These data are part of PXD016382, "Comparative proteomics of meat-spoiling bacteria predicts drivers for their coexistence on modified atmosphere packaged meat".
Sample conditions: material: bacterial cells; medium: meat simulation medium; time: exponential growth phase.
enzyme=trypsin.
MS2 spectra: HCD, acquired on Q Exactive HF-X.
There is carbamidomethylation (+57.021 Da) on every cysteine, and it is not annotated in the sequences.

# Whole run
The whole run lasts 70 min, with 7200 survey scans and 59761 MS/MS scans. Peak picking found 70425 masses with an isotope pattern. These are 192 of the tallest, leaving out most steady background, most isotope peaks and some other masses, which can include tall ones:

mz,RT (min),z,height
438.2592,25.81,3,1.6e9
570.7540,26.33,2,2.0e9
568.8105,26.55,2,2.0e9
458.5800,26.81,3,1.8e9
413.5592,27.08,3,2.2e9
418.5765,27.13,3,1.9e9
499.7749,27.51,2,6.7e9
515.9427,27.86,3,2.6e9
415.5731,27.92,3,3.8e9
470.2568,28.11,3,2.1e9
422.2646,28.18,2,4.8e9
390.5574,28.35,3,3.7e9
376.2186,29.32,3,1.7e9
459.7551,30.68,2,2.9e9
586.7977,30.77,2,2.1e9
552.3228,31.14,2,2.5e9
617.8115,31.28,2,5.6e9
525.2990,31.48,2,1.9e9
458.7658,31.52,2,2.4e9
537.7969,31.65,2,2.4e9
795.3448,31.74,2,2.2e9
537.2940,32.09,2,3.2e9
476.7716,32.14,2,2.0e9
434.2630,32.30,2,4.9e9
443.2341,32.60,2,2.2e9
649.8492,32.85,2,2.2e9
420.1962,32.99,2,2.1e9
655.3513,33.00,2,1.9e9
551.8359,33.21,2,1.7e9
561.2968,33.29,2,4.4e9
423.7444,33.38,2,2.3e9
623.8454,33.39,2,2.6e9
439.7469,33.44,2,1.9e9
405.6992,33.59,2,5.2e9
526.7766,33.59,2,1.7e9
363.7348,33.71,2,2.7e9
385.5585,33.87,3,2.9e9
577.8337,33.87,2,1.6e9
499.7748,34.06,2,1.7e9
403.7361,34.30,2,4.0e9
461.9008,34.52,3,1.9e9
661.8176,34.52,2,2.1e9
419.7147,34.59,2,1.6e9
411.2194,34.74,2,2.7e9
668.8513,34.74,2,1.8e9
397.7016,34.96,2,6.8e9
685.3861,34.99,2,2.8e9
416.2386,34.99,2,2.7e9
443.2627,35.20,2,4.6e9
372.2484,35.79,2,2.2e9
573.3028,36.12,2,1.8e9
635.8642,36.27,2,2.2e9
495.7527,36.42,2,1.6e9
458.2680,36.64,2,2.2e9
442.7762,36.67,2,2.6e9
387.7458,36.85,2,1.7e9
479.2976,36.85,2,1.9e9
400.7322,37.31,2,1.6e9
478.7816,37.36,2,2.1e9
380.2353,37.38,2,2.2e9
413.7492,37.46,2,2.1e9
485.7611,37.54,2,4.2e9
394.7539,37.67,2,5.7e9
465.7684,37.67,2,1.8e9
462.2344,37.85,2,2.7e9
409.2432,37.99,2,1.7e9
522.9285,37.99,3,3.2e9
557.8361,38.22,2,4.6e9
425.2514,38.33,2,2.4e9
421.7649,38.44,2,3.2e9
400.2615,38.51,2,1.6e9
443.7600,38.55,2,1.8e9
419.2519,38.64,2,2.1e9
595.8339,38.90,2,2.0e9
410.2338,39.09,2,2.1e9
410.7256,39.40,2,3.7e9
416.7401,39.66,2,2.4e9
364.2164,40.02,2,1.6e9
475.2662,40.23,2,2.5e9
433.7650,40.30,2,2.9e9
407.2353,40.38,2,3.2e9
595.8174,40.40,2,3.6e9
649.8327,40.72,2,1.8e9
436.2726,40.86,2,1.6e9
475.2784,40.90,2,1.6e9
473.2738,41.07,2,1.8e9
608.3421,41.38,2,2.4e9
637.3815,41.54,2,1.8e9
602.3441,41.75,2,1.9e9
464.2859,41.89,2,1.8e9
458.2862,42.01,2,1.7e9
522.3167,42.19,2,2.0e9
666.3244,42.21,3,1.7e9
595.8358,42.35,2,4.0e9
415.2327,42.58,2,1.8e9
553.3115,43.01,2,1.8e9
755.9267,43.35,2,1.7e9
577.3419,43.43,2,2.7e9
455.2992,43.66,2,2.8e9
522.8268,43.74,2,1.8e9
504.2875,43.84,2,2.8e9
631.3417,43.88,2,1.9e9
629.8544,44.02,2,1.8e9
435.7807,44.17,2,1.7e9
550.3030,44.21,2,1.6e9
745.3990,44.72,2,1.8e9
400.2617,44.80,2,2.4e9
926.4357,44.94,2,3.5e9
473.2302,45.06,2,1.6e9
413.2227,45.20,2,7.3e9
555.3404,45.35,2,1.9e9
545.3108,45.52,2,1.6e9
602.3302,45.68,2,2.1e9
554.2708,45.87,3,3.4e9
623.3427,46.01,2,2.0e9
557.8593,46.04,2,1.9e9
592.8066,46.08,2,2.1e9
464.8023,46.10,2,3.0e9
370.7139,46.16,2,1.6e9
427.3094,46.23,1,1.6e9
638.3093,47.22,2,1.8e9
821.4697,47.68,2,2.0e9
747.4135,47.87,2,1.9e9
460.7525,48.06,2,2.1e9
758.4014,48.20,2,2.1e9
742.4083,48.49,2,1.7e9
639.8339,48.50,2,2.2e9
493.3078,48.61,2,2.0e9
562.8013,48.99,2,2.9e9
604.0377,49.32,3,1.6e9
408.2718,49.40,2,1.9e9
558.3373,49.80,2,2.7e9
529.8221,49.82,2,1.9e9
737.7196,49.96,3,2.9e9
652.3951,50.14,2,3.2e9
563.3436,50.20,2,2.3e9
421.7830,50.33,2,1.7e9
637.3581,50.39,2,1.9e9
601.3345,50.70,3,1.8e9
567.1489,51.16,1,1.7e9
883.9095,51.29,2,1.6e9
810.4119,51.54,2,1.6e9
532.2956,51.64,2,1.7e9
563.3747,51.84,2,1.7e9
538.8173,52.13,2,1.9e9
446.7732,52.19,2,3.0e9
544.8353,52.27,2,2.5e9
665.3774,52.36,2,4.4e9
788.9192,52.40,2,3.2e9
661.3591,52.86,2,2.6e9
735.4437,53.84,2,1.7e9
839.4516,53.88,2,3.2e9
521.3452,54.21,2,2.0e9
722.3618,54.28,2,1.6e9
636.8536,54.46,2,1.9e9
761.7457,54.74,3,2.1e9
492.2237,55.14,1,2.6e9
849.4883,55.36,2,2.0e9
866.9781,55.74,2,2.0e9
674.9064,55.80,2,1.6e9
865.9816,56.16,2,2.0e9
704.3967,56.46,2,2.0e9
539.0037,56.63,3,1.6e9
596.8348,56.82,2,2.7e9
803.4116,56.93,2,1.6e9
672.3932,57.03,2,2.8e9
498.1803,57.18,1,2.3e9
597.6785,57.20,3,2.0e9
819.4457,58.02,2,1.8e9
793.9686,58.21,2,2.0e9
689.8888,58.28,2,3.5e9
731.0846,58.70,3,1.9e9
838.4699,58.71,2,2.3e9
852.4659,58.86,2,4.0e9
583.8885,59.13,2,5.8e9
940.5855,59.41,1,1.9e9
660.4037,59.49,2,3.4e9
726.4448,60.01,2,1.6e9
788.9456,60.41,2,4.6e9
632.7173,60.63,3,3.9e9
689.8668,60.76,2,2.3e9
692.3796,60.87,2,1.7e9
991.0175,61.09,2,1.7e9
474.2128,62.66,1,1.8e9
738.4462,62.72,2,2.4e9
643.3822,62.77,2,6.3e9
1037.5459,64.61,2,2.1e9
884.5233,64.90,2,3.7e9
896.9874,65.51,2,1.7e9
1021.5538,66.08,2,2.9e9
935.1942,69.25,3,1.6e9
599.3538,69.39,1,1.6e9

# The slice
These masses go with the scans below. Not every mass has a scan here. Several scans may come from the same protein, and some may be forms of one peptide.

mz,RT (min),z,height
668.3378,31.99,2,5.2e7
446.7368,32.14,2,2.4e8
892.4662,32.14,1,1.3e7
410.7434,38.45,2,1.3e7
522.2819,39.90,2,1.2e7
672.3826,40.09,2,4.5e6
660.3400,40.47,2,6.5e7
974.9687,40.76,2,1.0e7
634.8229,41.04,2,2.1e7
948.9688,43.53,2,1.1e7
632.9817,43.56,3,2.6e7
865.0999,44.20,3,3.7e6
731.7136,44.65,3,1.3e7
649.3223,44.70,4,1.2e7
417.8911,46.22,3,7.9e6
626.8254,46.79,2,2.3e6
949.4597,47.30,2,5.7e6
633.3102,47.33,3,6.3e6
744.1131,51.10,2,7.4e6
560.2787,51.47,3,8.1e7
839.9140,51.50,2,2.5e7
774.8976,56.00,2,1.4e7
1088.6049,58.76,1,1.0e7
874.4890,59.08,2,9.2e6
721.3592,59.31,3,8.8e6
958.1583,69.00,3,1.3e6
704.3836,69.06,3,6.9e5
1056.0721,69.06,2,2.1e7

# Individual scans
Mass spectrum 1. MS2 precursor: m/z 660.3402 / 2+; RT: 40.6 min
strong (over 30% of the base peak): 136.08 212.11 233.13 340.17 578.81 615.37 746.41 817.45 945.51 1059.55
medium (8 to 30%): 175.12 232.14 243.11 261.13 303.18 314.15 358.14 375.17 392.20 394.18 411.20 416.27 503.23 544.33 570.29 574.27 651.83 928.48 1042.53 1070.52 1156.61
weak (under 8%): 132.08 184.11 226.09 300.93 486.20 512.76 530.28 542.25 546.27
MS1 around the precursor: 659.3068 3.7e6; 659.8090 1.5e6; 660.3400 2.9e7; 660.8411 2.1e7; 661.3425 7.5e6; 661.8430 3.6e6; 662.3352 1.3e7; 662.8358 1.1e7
Peak identities: y(1) = 175.12, y(2) = 232.14, y(3) = 303.18, y(4) = 416.27, y(5) = 544.33, y(6) = 615.37, y(7) = 746.41, y(8) = 817.45, y(9) = 945.51, y(10) = 1059.55, y(10)²⁺ = 530.28, y(11) = 1156.61, y(11)²⁺ = 578.81, b(2) = 261.13, b(3) = 375.17, b(4) = 503.23, b(5) = 574.27, y(9)-NH3 = 928.48, y(10)-NH3 = 1042.53, y(11)-NH3²⁺ = 570.29, b(3)-NH3 = 358.14, b(4)-NH3 = 486.20, b(10)-H2O = 1070.52, a(2) = 233.13, a(5) = 546.27, precursor-NH3²⁺ = 651.83, PN-CO internal = 184.11, PN internal = 212.11, NQ internal = 243.11, NQA internal = 314.15, PNQ internal = 340.17, PNQA internal = 411.20, PNQAM internal = 542.25, Imm-Y = 136.08
Call: YPNQAMAQLAGR
Probability: 0.99
Protein: Aminopeptidase (BTBSAS_200005, A0A1D2L015)

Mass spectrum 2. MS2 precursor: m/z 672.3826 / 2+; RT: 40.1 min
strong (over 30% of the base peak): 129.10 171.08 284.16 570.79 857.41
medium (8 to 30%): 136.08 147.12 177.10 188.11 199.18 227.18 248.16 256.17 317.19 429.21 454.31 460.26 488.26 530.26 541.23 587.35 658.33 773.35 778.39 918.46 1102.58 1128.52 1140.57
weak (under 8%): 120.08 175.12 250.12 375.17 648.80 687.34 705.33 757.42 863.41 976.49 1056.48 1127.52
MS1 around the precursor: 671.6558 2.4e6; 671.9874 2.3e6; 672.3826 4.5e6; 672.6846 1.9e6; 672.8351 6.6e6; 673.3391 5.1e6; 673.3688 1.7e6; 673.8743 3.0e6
Peak identities: y(1) = 147.12, y(2) = 248.16, y(5) = 587.35, y(8) = 918.46, y(10) = 1102.58, b(7) = 757.42, y(1)-H2O = 129.10
Call: KLAITDDPIETK
Probability: 0.90
Protein: Prephenate dehydratase (pheA, A0A1D2L6V8)

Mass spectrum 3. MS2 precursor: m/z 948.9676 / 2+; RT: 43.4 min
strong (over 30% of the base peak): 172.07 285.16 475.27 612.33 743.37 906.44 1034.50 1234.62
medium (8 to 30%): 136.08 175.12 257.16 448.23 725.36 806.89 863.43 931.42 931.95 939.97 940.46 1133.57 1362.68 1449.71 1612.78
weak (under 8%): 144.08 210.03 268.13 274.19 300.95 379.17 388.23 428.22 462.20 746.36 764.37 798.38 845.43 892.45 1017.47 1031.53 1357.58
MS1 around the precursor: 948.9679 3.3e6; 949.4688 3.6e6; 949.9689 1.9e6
Peak identities: y(1) = 175.12, y(2) = 274.19, y(3) = 388.23, y(4) = 475.27, y(5) = 612.33, y(6) = 743.37, y(7) = 906.44, y(8) = 1034.50, y(9) = 1133.57, y(10) = 1234.62, y(11) = 1362.68, y(12) = 1449.71, y(12)²⁺ = 725.36, y(13) = 1612.78, y(13)²⁺ = 806.89, b(2) = 172.07, b(3) = 285.16, b(4) = 448.23, b(7) = 764.37, b(8) = 863.43, y(8)-NH3 = 1017.47, y(13)-NH3²⁺ = 798.38, b(3)-NH3 = 268.13, b(7)-H2O = 746.36, b(8)-H2O = 845.43, a(2) = 144.08, a(3) = 257.16, precursor-H2O²⁺ = 939.97, precursor-NH3²⁺ = 940.46, YSQ internal = 379.17, Imm-Y = 136.08
Call: NGIYSQTVQYMHSNVR
Probability: 0.99
Protein: Aminopeptidase (BTBSAS_200005, A0A1D2L015)

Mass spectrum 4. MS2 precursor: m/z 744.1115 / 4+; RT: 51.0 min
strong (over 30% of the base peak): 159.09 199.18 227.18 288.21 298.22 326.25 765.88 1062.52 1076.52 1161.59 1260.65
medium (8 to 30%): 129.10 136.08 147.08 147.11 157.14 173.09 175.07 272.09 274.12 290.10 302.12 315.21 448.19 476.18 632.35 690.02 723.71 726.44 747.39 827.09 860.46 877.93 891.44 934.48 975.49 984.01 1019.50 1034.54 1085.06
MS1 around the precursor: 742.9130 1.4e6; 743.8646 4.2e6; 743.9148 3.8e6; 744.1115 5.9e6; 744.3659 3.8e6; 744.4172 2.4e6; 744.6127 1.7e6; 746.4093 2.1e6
Peak identities: y(1) = 147.11, y(13)²⁺ = 765.88, y(15)²⁺ = 877.93, y(16)²⁺ = 934.48, y(17)²⁺ = 984.01, y(18)²⁺ = 1034.54, y(18)³⁺ = 690.02, y(19)²⁺ = 1085.06, y(19)³⁺ = 723.71, y(20)³⁺ = 747.39, b(2) = 175.07, b(3) = 290.10, b(4) = 476.18, y(1)-H2O = 129.10, y(17)-NH3²⁺ = 975.49, b(3)-H2O = 272.09, a(2) = 147.08, a(4) = 448.19, Imm-Y = 136.08, Imm-W = 159.09
Call: SSDWQEATTVLSHPQGLAQCHDYLTK as its M+1 isotope
Probability: 0.80
Other candidates: SSDWQ[+0.9840]EATTVLSHPQGLAQCHDYLTK, 0.10
Either deamidation, or the instrument picked a heavier isotope.
Protein: Prephenate dehydratase (pheA, A0A1D2L6V8)

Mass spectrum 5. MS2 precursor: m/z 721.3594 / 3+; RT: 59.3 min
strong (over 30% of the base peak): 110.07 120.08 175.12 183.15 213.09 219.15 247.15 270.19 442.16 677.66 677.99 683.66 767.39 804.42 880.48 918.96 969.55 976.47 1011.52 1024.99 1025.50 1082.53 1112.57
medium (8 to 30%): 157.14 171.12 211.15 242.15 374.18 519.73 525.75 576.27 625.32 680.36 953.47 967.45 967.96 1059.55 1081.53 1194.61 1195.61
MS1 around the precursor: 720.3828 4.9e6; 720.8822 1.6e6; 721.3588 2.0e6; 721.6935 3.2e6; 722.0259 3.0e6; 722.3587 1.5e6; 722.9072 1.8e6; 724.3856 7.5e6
Peak identities: y(1) = 175.12, y(5) = 680.36, y(6) = 767.39, y(7) = 880.48, y(8) = 1011.52, y(9) = 1112.57, y(10)²⁺ = 625.32, y(14)²⁺ = 804.42, y(16)²⁺ = 918.96, y(17)²⁺ = 976.47, y(18)²⁺ = 1024.99, y(18)³⁺ = 683.66, b(2) = 211.15, b(10)²⁺ = 525.75, b(11)²⁺ = 576.27, a(2) = 183.15, PD internal = 213.09, PDND internal = 442.16, Imm-H = 110.07, Imm-F = 120.08, y(18)²⁺+i = 1025.50
Call: LPDNDSGTLHTMLSTFAWR
Probability: 0.99
Protein: Prephenate dehydratase (pheA, A0A1D2L6V8)

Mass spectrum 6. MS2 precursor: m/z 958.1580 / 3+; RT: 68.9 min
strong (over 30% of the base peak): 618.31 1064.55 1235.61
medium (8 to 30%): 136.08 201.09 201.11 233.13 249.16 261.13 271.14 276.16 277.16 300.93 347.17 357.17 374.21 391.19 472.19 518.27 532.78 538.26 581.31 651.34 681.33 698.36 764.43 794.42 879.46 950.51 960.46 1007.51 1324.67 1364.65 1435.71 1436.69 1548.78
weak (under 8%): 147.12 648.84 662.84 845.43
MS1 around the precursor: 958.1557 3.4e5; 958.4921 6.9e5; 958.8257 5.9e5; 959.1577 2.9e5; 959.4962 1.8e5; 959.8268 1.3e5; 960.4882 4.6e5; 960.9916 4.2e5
Peak identities: y(1) = 147.12, y(2) = 276.16, y(3) = 391.19, y(4) = 538.26, y(5) = 651.34, y(6) = 764.43, y(7) = 879.46, y(8) = 1007.51, y(10) = 1235.61, y(10)²⁺ = 618.31, y(11) = 1364.65, y(12) = 1435.71, y(13) = 1548.78, b(2) = 277.16, b(6) = 681.33, b(7) = 794.42, b(9) = 950.51, b(10) = 1064.55, b(12) = 1324.67, a(2) = 249.16, AE internal = 201.09, PY-CO internal = 233.13, PY internal = 261.13, GVN internal = 271.14, PMQ internal = 357.17, PYI internal = 374.21, PMQD internal = 472.19, PMQDIL internal = 698.36, Imm-Y = 136.08
Call: YIGEFAIGVNPYIAEPMQDILFDEK
Probability: 0.99
Protein: Aminopeptidase (BTBSAS_200005, A0A1D2L015)

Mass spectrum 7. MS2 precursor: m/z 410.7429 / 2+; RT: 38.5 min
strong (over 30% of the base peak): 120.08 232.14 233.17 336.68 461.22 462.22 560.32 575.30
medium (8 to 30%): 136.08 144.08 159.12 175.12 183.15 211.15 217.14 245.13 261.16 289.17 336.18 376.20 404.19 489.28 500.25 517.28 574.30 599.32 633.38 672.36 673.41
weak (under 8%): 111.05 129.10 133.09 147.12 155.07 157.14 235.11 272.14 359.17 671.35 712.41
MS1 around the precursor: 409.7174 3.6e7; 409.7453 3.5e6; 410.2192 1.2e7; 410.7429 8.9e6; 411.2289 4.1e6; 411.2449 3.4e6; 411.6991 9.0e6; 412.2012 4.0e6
Peak identities: y(1) = 175.12, y(2) = 289.17, y(3) = 376.20, y(4) = 489.28, y(5) = 560.32, y(6) = 673.41, b(2) = 261.16, y(2)-NH3 = 272.14, y(3)-NH3 = 359.17, a(2) = 233.17, Imm-F = 120.08
Call: FIALSNR
Probability: 0.99
Protein: Prephenate dehydratase (pheA, A0A1D2L6V8)

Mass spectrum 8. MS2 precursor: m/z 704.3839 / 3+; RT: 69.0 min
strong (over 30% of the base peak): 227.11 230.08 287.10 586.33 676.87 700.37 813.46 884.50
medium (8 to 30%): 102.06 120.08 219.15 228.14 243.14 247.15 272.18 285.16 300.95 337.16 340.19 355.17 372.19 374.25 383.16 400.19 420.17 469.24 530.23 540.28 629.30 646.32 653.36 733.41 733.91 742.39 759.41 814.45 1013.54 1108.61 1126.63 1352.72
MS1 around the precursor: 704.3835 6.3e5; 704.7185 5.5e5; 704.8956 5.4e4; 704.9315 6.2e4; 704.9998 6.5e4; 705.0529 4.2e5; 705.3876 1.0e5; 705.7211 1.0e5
Peak identities: y(3) = 374.25, y(5) = 586.33, y(6) = 700.37, y(7) = 813.46, y(8) = 884.50, y(9) = 1013.54, y(10) = 1126.63, y(12) = 1352.72, y(12)²⁺ = 676.87, y(13)²⁺ = 733.41, b(2) = 230.08, b(3) = 287.10, b(4) = 400.19, b(7) = 759.41, y(10)-H2O = 1108.61, b(4)-NH3 = 383.16, b(5)-NH3 = 530.23, b(6)-NH3 = 629.30, b(7)-NH3 = 742.39, a(4) = 372.19, FV-CO internal = 219.15, PE internal = 227.11, LN internal = 228.14, EL internal = 243.14, FV internal = 247.15, NGL internal = 285.16, LPE internal = 340.19, PELE internal = 469.24, PELEA internal = 540.28, PELEAL internal = 653.36, Imm-E = 102.06, Imm-F = 120.08, y(13)²⁺+i = 733.91
Call: DNGLFVLPELEALNPDNLK
Probability: 0.99
Protein: Aminopeptidase (BTBSAS_200005, A0A1D2L015)

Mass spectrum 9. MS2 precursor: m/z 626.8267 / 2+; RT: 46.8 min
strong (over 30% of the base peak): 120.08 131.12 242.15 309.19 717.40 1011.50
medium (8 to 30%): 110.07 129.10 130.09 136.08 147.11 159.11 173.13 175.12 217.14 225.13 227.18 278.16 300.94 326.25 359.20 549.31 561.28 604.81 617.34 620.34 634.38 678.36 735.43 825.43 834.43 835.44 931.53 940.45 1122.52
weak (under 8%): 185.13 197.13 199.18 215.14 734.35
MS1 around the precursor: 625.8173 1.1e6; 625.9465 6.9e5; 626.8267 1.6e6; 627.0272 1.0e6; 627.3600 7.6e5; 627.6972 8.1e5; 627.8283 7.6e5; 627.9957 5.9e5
Peak identities: y(1) = 147.11, y(2) = 278.16, y(5) = 549.31, y(6) = 678.36, y(7) = 825.43, y(8) = 940.45, y(9) = 1011.50, b(2) = 242.15, y(1)-H2O = 129.10, y(1)-NH3 = 130.09, y(10)-NH3 = 1122.52, y(10)-H2O²⁺ = 561.28, b(2)-NH3 = 225.13, Imm-F = 120.08
Call: LQADFETAVMK
Probability: 0.99
Protein: Aminopeptidase (BTBSAS_200005, A0A1D2L015)

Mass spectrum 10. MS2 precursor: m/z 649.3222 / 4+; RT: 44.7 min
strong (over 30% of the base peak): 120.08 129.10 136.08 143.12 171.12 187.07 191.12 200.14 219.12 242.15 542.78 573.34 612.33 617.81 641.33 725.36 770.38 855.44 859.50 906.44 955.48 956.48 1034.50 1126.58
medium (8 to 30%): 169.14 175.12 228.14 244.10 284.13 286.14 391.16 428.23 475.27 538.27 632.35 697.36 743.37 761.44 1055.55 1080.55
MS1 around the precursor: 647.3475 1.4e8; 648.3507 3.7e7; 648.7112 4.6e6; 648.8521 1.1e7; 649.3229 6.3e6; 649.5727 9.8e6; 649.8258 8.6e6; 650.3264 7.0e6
Against scan 3, this peptide measures about 697.34 Da heavier. Recurring here: that scan's y(1), y(4), y(5), y(6), y(7), y(8) and y(12)²⁺.
Peak identities: y(1) = 175.12, y(4) = 475.27, y(5) = 612.33, y(6) = 743.37, y(7) = 906.44, y(8) = 1034.50, y(10)²⁺ = 617.81, y(12)²⁺ = 725.36, y(13)³⁺ = 538.27, y(20)³⁺ = 770.38, b(2) = 187.07, b(3) = 286.14, b(7) = 697.36, PAD internal = 284.13, Imm-Y = 136.08
Call: ADVPADKN[+0.9840]GIYSQTVQYMHSNVR
Probability: 0.85
Other candidates: anything else, 0.15
Protein: Aminopeptidase (BTBSAS_200005, A0A1D2L015)

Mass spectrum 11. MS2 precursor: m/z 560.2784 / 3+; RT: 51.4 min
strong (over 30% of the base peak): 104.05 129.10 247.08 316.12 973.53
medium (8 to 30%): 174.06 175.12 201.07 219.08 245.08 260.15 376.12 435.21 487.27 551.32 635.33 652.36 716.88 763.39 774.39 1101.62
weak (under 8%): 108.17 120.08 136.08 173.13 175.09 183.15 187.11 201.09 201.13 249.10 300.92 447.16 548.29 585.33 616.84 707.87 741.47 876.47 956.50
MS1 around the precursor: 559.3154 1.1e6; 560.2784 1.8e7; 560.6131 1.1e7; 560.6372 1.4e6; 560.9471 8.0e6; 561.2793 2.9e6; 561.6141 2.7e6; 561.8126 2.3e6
Peak identities: y(1) = 175.12, y(3) = 435.21, y(4) = 548.29, y(5) = 635.33, y(6) = 763.39, y(7) = 876.47, y(8) = 973.53, y(8)²⁺ = 487.27, y(9) = 1101.62, y(9)²⁺ = 551.32, y(10)²⁺ = 616.84, y(11)²⁺ = 652.36, y(12)²⁺ = 716.88, y(13)²⁺ = 774.39, b(2) = 247.08, b(3) = 376.12, b(4) = 447.16, y(8)-NH3 = 956.50, y(12)-H2O²⁺ = 707.87, a(2) = 219.08, SL-CO internal = 173.13, EA internal = 201.09, SL internal = 201.13, DE internal = 245.08, MK internal = 260.15, DEA internal = 316.12, Imm-M = 104.05
Call: MDEAMKPLQSLMER
Probability: 0.99
Protein: Aminopeptidase (BTBSAS_200005, A0A1D2L015)

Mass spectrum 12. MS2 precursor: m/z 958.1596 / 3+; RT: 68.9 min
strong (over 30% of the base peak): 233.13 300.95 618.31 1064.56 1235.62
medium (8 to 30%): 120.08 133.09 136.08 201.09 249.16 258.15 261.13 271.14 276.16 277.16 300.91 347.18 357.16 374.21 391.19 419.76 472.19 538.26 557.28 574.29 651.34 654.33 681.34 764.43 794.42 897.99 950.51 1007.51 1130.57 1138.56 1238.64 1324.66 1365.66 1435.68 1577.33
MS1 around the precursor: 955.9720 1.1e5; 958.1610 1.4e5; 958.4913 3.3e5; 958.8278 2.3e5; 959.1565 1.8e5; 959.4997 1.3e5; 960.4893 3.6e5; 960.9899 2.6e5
The same precursor as scan 6 and at about the same time. The peaks in common include that scan's y(3), y(4), y(5), y(6), y(8), y(10), y(10)²⁺ and y(12).
Peak identities: y(2) = 276.16, y(3) = 391.19, y(4) = 538.26, y(5) = 651.34, y(6) = 764.43, y(8) = 1007.51, y(9) = 1138.56, y(10) = 1235.62, y(10)²⁺ = 618.31, y(12) = 1435.68, b(2) = 277.16, b(6) = 681.34, b(7) = 794.42, b(9) = 950.51, b(10) = 1064.56, b(12) = 1324.66, y(2)-H2O = 258.15, a(2) = 249.16, AE internal = 201.09, PY-CO internal = 233.13, PY internal = 261.13, GVN internal = 271.14, PMQ internal = 357.16, PYI internal = 374.21, PMQD internal = 472.19, PYIAE internal = 574.29, Imm-F = 120.08, Imm-Y = 136.08
Call: YIGEFAIGVNPYIAEPMQDILFDEK
Probability: 0.99
Protein: Aminopeptidase (BTBSAS_200005, A0A1D2L015)

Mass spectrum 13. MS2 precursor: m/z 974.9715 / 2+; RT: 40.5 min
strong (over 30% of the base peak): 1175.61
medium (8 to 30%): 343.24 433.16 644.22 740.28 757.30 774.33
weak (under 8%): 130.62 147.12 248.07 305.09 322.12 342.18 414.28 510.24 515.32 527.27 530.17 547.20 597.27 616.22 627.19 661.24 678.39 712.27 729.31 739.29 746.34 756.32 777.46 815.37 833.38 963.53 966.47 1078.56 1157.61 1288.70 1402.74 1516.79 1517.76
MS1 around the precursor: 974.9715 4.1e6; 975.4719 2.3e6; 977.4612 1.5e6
Peak identities: y(1) = 147.12, y(3) = 343.24, y(4) = 414.28, y(5) = 515.32, y(6) = 678.39, y(7) = 777.46, y(9) = 963.53, y(10) = 1078.56, y(11) = 1175.61, y(12) = 1288.70, y(13) = 1402.74, y(14) = 1516.79, b(2) = 248.07, b(3) = 305.09, b(4) = 433.16, b(5) = 547.20, b(6) = 661.24, b(7) = 774.33, y(11)-H2O = 1157.61, b(5)-NH3 = 530.17, b(6)-NH3 = 644.22, b(7)-H2O = 756.32, b(7)-NH3 = 757.30, a(7) = 746.34, precursor-NH3²⁺ = 966.47, NNI internal = 342.18
Call: CSGQNNIPDGEVYTAPVK
Probability: 0.99
Protein: Aminopeptidase (BTBSAS_200005, A0A1D2L015)

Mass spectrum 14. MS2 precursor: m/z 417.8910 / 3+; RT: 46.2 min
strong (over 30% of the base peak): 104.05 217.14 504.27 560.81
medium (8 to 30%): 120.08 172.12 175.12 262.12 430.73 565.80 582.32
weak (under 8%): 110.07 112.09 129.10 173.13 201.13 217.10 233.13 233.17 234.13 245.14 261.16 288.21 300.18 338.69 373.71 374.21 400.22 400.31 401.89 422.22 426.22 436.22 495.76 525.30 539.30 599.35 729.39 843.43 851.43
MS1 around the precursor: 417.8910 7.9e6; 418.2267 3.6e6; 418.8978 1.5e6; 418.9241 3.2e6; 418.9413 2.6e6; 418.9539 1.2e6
Peak identities: y(1) = 175.12, y(5) = 599.35, y(5)²⁺ = 300.18, y(6)²⁺ = 373.71, y(7)²⁺ = 430.73, y(8)²⁺ = 504.27, y(9)²⁺ = 560.81, y(9)³⁺ = 374.21, b(2) = 245.14, y(4)-NH3 = 525.30, y(5)-NH3 = 582.32, y(6)-NH3 = 729.39, y(7)-NH3 = 843.43, y(7)-NH3²⁺ = 422.22, y(8)-NH3²⁺ = 495.76, a(2) = 217.14, LF-CO internal = 233.17, FN-CO internal = 234.13, LF internal = 261.16, FN internal = 262.12, Imm-M = 104.05, Imm-R-NH3 = 112.09, Imm-F = 120.08
Call: MLFNFGPNRR
Probability: 0.99
Protein: DUF3899 domain-containing protein (BTBSAS_40121, A0A1D2KE01)

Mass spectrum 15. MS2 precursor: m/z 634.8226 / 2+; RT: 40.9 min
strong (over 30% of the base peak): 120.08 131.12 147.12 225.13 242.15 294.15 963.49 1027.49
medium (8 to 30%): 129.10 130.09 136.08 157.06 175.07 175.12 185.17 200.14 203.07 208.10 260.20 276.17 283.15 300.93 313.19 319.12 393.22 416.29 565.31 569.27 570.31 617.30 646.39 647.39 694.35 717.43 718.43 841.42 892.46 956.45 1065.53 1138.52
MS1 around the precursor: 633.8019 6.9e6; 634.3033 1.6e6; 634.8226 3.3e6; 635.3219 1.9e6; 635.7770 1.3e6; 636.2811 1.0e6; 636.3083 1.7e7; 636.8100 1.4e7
Compared with scan 9, the neutral mass is about 15.99 Da heavier. The peaks in common include that scan's b(2) and y(1). Shifted by that mass: that scan's y(2) to 294.15, y(5) to 565.31, y(6) to 694.35, y(7) to 841.42, y(8) to 956.45.
Peak identities: y(1) = 147.12, y(2) = 294.15, y(3) = 393.22, y(5) = 565.31, y(6) = 694.35, y(7) = 841.42, y(8) = 956.45, y(9) = 1027.49, b(2) = 242.15, b(3) = 313.19, y(1)-H2O = 129.10, y(1)-NH3 = 130.09, y(9)-CH4SO = 963.49, y(10)-NH3 = 1138.52, y(10)-H2O²⁺ = 569.27, b(2)-NH3 = 225.13, Imm-F = 120.08
Call: LQADFETAVM[+15.9949]K
Probability: 0.99
Protein: Aminopeptidase (BTBSAS_200005, A0A1D2L015)

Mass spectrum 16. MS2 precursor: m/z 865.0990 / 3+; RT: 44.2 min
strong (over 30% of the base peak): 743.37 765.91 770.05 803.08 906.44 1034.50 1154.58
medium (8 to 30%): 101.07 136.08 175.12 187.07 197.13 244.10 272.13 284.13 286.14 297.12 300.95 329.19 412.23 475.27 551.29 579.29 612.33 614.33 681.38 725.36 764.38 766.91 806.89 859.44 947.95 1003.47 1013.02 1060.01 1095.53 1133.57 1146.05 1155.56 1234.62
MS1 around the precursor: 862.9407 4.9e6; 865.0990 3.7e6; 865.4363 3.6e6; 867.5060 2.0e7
Against scan 10, this peptide measures about 0.98 Da lighter. Shared peaks include scan 10's b(3), y(1), y(4), y(5), y(6), y(7), y(8) and y(12)²⁺. Moved by the same mass, divided by the ion's charge: scan 10's y(20)³⁺ to 770.05.
Peak identities: y(1) = 175.12, y(4) = 475.27, y(5) = 612.33, y(6) = 743.37, y(7) = 906.44, y(8) = 1034.50, y(9) = 1133.57, y(10) = 1234.62, y(12)²⁺ = 725.36, y(13)²⁺ = 806.89, y(17)²⁺ = 1013.02, y(20)²⁺ = 1154.58, y(20)³⁺ = 770.05, y(21)³⁺ = 803.08, b(2) = 187.07, b(3) = 286.14, b(19)²⁺ = 1060.01, y(20)-NH3²⁺ = 1146.05, PAD internal = 284.13, QTV internal = 329.19, PADK internal = 412.23, Imm-Q = 101.07, Imm-Y = 136.08
Call: ADVPADKNGIYSQTVQYMHSNVR
Probability: 0.99
Protein: Aminopeptidase (BTBSAS_200005, A0A1D2L015)

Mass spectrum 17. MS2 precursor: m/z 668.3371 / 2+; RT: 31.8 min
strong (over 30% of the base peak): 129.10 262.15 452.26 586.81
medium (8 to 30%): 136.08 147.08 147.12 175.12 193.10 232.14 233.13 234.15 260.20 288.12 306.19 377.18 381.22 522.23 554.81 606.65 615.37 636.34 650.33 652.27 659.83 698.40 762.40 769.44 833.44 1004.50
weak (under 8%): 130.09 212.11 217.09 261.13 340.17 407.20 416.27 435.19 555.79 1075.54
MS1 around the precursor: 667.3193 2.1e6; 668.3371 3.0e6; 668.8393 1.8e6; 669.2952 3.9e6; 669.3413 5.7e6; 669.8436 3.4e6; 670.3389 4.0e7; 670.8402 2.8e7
Relative to scan 1, this peptide measures about 15.99 Da heavier. The peaks in common include that scan's b(2), y(1), y(2), y(4) and y(6). Shifted by that mass, divided by the ion's charge: that scan's y(7) to 762.40, y(8) to 833.44, y(11)²⁺ to 586.81.
Peak identities: y(1) = 175.12, y(2) = 232.14, y(4) = 416.27, y(6) = 615.37, y(7) = 762.40, y(8) = 833.44, y(11)²⁺ = 586.81, b(2) = 261.13, y(7)-CH4SO = 698.40, y(8)-CH4SO = 769.44, y(11)-CH4SO²⁺ = 554.81, a(2) = 233.13, precursor-CH4SO²⁺ = 636.34, PNQ internal = 340.17, Imm-Y = 136.08
Call: YPNQAM[+15.9949]AQLAGR
Probability: 0.99
Protein: Aminopeptidase (BTBSAS_200005, A0A1D2L015)

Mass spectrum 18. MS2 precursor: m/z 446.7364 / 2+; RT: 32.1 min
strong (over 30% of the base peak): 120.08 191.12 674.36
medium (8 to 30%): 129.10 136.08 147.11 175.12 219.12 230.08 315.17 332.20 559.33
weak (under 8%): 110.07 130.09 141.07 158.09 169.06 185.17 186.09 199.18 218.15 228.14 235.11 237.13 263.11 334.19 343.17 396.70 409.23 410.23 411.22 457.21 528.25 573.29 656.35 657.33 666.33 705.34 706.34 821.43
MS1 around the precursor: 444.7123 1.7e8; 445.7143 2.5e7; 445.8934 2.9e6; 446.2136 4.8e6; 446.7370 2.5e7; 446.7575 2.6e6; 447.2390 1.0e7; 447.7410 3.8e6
Peak identities: y(1) = 147.11, y(2) = 218.15, y(3) = 332.20, y(5) = 559.33, y(6) = 674.36, y(7) = 821.43, b(2) = 219.12, y(1)-H2O = 129.10, y(1)-NH3 = 130.09, y(3)-NH3 = 315.17, y(6)-H2O = 656.35, y(6)-NH3 = 657.33, a(2) = 191.12, NA-CO internal = 158.09, NA internal = 186.09, NI internal = 228.14, DN internal = 230.08, FD-CO internal = 235.11, FD internal = 263.11, DNI internal = 343.17, DNIN internal = 457.21, Imm-F = 120.08
Call: AFDNINAK
Probability: 0.99
Protein: Aminopeptidase (BTBSAS_200005, A0A1D2L015)

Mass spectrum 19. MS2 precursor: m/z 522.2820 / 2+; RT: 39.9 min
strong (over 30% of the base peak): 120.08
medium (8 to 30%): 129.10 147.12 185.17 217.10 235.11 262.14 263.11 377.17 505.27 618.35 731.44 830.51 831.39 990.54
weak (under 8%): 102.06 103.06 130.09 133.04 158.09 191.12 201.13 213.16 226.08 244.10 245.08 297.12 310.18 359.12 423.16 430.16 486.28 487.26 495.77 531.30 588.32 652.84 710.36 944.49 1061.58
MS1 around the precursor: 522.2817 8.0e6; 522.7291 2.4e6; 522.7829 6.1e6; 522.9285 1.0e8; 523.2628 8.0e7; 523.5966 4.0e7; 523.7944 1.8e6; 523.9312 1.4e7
Peak identities: y(1) = 147.12, y(2) = 310.18, y(7) = 831.39, y(8) = 944.49, b(2) = 213.16, y(1)-H2O = 129.10, y(1)-NH3 = 130.09, a(2) = 185.17
Call: VLGSYDVYK
Probability: 0.99
Protein: Prephenate dehydratase (pheA, A0A1D2L6V8)
Apparently also in the isolation window: FDENACVIIKDDK [z=3] - y(2) = 262.14, b(2) = 263.11, y(3) = 377.17, y(4) = 505.27, y(5) = 618.35, y(6) = 731.44, y(7) = 830.51, y(8) = 990.54, y(9) = 1061.58

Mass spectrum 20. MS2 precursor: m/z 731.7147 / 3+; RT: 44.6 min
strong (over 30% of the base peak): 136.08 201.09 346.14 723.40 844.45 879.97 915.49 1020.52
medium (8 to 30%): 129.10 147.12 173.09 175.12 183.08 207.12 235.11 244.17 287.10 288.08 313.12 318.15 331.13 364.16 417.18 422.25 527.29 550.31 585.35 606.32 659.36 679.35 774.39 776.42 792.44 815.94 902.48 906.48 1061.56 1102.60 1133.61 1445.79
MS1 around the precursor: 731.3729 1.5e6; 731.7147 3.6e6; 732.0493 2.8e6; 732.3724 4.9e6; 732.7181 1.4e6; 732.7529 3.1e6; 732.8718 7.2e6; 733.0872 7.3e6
Peak identities: y(1) = 175.12, y(5) = 659.36, y(6) = 774.39, y(7) = 902.48, y(9) = 1102.60, y(12) = 1445.79, y(12)²⁺ = 723.40, y(14)²⁺ = 815.94, y(15)²⁺ = 844.45, y(16)²⁺ = 879.97, y(17)²⁺ = 915.49, b(2) = 201.09, b(3) = 364.16, y(17)-H2O²⁺ = 906.48, b(2)-H2O = 183.08, b(3)-H2O = 346.14, b(4)-H2O = 417.18, a(2) = 173.09, AY-CO internal = 207.12, AY internal = 235.11, Imm-Y = 136.08
Call: EAYAAGGQPFVSLKDNQIER
Probability: 0.99
Protein: Aminopeptidase (BTBSAS_200005, A0A1D2L015)

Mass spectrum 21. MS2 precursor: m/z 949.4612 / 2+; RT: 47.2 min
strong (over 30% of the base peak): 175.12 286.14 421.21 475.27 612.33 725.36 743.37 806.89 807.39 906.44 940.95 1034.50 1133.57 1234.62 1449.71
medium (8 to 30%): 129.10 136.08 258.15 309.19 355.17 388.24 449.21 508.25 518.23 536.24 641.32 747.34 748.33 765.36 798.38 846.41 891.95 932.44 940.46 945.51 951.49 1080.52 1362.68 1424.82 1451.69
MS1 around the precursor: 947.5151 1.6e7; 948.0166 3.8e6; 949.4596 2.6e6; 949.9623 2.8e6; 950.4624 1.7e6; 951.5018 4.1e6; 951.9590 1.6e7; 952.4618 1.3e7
Against scan 3, the neutral mass is about 0.99 Da heavier. Recurring here: that scan's y(7), y(8), y(9), y(10), y(11), y(12), y(12)²⁺ and y(13)²⁺. Shifted by that mass: that scan's b(3) to 286.14, b(4) to 449.21, b(7) to 765.36.
Peak identities: y(1) = 175.12, y(3) = 388.24, y(4) = 475.27, y(5) = 612.33, y(6) = 743.37, y(7) = 906.44, y(8) = 1034.50, y(9) = 1133.57, y(10) = 1234.62, y(11) = 1362.68, y(12) = 1449.71, y(12)²⁺ = 725.36, y(13)²⁺ = 806.89, y(15)²⁺ = 891.95, b(3) = 286.14, b(4) = 449.21, b(5) = 536.24, b(7) = 765.36, y(13)-NH3²⁺ = 798.38, b(5)-H2O = 518.23, b(7)-H2O = 747.34, b(8)-H2O = 846.41, a(3) = 258.15, a(4) = 421.21, a(5) = 508.25, precursor-H2O²⁺ = 940.46, precursor-NH3²⁺ = 940.95, Imm-Y = 136.08, y(13)²⁺+i = 807.39
Call: N[+0.9840]GIYSQTVQYMHSNVR
Probability: 0.99
Protein: Aminopeptidase (BTBSAS_200005, A0A1D2L015)

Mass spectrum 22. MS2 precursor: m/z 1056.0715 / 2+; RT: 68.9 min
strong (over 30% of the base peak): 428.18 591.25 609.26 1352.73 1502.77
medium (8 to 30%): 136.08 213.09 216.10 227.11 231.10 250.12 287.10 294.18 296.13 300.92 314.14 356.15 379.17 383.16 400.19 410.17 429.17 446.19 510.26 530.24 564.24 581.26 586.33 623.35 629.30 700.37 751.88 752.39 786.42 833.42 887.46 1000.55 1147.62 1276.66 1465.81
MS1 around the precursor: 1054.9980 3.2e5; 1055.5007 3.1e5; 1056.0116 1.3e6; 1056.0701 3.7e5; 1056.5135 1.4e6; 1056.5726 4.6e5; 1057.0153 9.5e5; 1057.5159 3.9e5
The same neutral mass as scan 8, in a different charge state and at about the same time. The peaks in common include that scan's b(3), b(4), y(5), y(6) and y(12).
Peak identities: y(5) = 586.33, y(6) = 700.37, y(12) = 1352.73, y(13) = 1465.81, b(3) = 287.10, b(4) = 400.19, b(4)-NH3 = 383.16, b(5)-NH3 = 530.24, b(6)-NH3 = 629.30
Call: DNGLFVLPELEALNPDNLK
Probability: 0.90
Protein: Aminopeptidase (BTBSAS_200005, A0A1D2L015)
Apparently also in the isolation window: ETTNYPEEFLTYLSEFK [z=2] - b(2) = 231.10, y(2) = 294.18, b(4) = 446.19, y(4) = 510.26, b(5) = 609.26, y(5) = 623.35, y(6) = 786.42, y(7) = 887.46, y(8) = 1000.55, y(9) = 1147.62, y(10) = 1276.66, y(12) = 1502.77

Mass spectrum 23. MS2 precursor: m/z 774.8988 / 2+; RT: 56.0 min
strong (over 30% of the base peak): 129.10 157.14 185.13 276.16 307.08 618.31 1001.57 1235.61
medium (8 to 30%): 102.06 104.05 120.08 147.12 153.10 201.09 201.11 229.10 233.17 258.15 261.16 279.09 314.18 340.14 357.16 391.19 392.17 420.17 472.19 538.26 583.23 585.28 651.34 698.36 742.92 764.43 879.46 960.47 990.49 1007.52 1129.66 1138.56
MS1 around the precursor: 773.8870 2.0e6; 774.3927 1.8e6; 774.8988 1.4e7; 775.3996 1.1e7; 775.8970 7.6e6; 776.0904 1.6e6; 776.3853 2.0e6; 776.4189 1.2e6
Relative to scan 6, this peptide measures about 1323.67 Da lighter. Shared peaks include scan 6's y(3), y(4), y(5), y(6), y(7), y(8), y(10) and y(10)²⁺.
Peak identities: y(1) = 147.12, y(2) = 276.16, y(3) = 391.19, y(4) = 538.26, y(5) = 651.34, y(6) = 764.43, y(7) = 879.46, y(8) = 1007.52, y(9) = 1138.56, y(10) = 1235.61, y(10)²⁺ = 618.31, b(2) = 185.13, b(3) = 314.18, y(1)-H2O = 129.10, y(2)-H2O = 258.15, y(8)-NH3 = 990.49, a(2) = 157.14, AE internal = 201.09, PM-CO internal = 201.11, PM internal = 229.10, LF-CO internal = 233.17, LF internal = 261.16, PMQ internal = 357.16, PMQD internal = 472.19, PMQDI internal = 585.28, PMQDIL internal = 698.36, Imm-E = 102.06, Imm-M = 104.05, Imm-F = 120.08
Call: IAEPMQDILFDEK
Probability: 0.99
Protein: Aminopeptidase (BTBSAS_200005, A0A1D2L015)

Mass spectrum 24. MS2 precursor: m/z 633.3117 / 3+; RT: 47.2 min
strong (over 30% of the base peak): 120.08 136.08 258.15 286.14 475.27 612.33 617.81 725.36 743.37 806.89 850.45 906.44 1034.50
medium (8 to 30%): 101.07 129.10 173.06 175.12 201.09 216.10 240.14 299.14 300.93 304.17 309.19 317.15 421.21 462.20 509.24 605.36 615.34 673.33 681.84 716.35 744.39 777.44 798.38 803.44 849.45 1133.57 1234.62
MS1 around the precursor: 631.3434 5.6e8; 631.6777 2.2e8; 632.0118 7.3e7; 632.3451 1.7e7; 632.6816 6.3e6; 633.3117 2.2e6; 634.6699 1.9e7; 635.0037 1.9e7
Same neutral mass as scan 21, in a different charge state and at about the same time. Shared peaks include that scan's y(5), y(6), y(7), y(8), y(9), y(10), y(12)²⁺ and y(13)²⁺.
Peak identities: y(1) = 175.12, y(4) = 475.27, y(5) = 612.33, y(6) = 743.37, y(7) = 906.44, y(8) = 1034.50, y(9) = 1133.57, y(10) = 1234.62, y(10)²⁺ = 617.81, y(11)²⁺ = 681.84, y(12)²⁺ = 725.36, y(13)²⁺ = 806.89, b(2) = 173.06, b(3) = 286.14, y(8)-NH3²⁺ = 509.24, y(11)-NH3²⁺ = 673.33, y(12)-H2O²⁺ = 716.35, y(13)-NH3²⁺ = 798.38, a(3) = 258.15, SQ internal = 216.10, SQT-H2O internal = 299.14, SQT internal = 317.15, GIYS internal = 421.21, Imm-Q = 101.07, Imm-Y = 136.08
Call: N[+0.9840]GIYSQTVQYMHSNVR
Probability: 0.95
Protein: Aminopeptidase (BTBSAS_200005, A0A1D2L015)

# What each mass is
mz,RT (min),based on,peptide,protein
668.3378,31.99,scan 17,YPNQAM[+15.9949]AQLAGR,Aminopeptidase (A0A1D2L015)
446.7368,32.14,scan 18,AFDNINAK,Aminopeptidase (A0A1D2L015)
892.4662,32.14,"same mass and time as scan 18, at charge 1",AFDNINAK,Aminopeptidase (A0A1D2L015)
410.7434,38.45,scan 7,FIALSNR,pheA
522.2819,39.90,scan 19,VLGSYDVYK,pheA
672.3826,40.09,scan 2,KLAITDDPIETK,pheA
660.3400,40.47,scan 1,YPNQAMAQLAGR,Aminopeptidase (A0A1D2L015)
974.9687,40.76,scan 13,CSGQNNIPDGEVYTAPVK,Aminopeptidase (A0A1D2L015)
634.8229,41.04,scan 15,LQADFETAVM[+15.9949]K,Aminopeptidase (A0A1D2L015)
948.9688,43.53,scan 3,NGIYSQTVQYMHSNVR,Aminopeptidase (A0A1D2L015)
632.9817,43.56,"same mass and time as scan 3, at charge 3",NGIYSQTVQYMHSNVR,Aminopeptidase (A0A1D2L015)
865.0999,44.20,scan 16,ADVPADKNGIYSQTVQYMHSNVR,Aminopeptidase (A0A1D2L015)
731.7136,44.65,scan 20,EAYAAGGQPFVSLKDNQIER,Aminopeptidase (A0A1D2L015)
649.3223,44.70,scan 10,ADVPADKN[+0.9840]GIYSQTVQYMHSNVR,Aminopeptidase (A0A1D2L015)
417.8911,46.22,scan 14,MLFNFGPNRR,DUF3899 domain-containing protein (A0A1D2KE01)
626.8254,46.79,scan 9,LQADFETAVMK,Aminopeptidase (A0A1D2L015)
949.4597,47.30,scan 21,N[+0.9840]GIYSQTVQYMHSNVR,Aminopeptidase (A0A1D2L015)
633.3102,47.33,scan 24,N[+0.9840]GIYSQTVQYMHSNVR,Aminopeptidase (A0A1D2L015)
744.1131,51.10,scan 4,SSDWQEATTVLSHPQGLAQCHDYLTK as its M+1 isotope (uncertain),pheA
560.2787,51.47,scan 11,MDEAMKPLQSLMER,Aminopeptidase (A0A1D2L015)
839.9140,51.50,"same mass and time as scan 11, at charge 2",MDEAMKPLQSLMER,Aminopeptidase (A0A1D2L015)
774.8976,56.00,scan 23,IAEPMQDILFDEK,Aminopeptidase (A0A1D2L015)
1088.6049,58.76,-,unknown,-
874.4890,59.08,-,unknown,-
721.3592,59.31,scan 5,LPDNDSGTLHTMLSTFAWR,pheA
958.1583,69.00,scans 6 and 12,YIGEFAIGVNPYIAEPMQDILFDEK,Aminopeptidase (A0A1D2L015)
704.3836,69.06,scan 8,DNGLFVLPELEALNPDNLK,Aminopeptidase (A0A1D2L015)
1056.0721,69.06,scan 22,DNGLFVLPELEALNPDNLK,Aminopeptidase (A0A1D2L015)

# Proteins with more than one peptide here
- Scans 1, 3, 6, 8, 9, 10, 11, 12, 13, 15, 16, 17, 18, 20, 21, 22, 23 and 24: 11 peptides of Aminopeptidase (BTBSAS_200005, A0A1D2L015). These scans cover residues 44-63, 76-86, 96-126, 137-148, 168-181, 206-223, 279-303 and 353-371 of its 371 residues.
- Scans 2, 4, 5, 7 and 19: 5 peptides of Prephenate dehydratase (pheA, A0A1D2L6V8). These scans cover residues 93-118, 177-195, 202-220 and 270-278 of its 280 residues.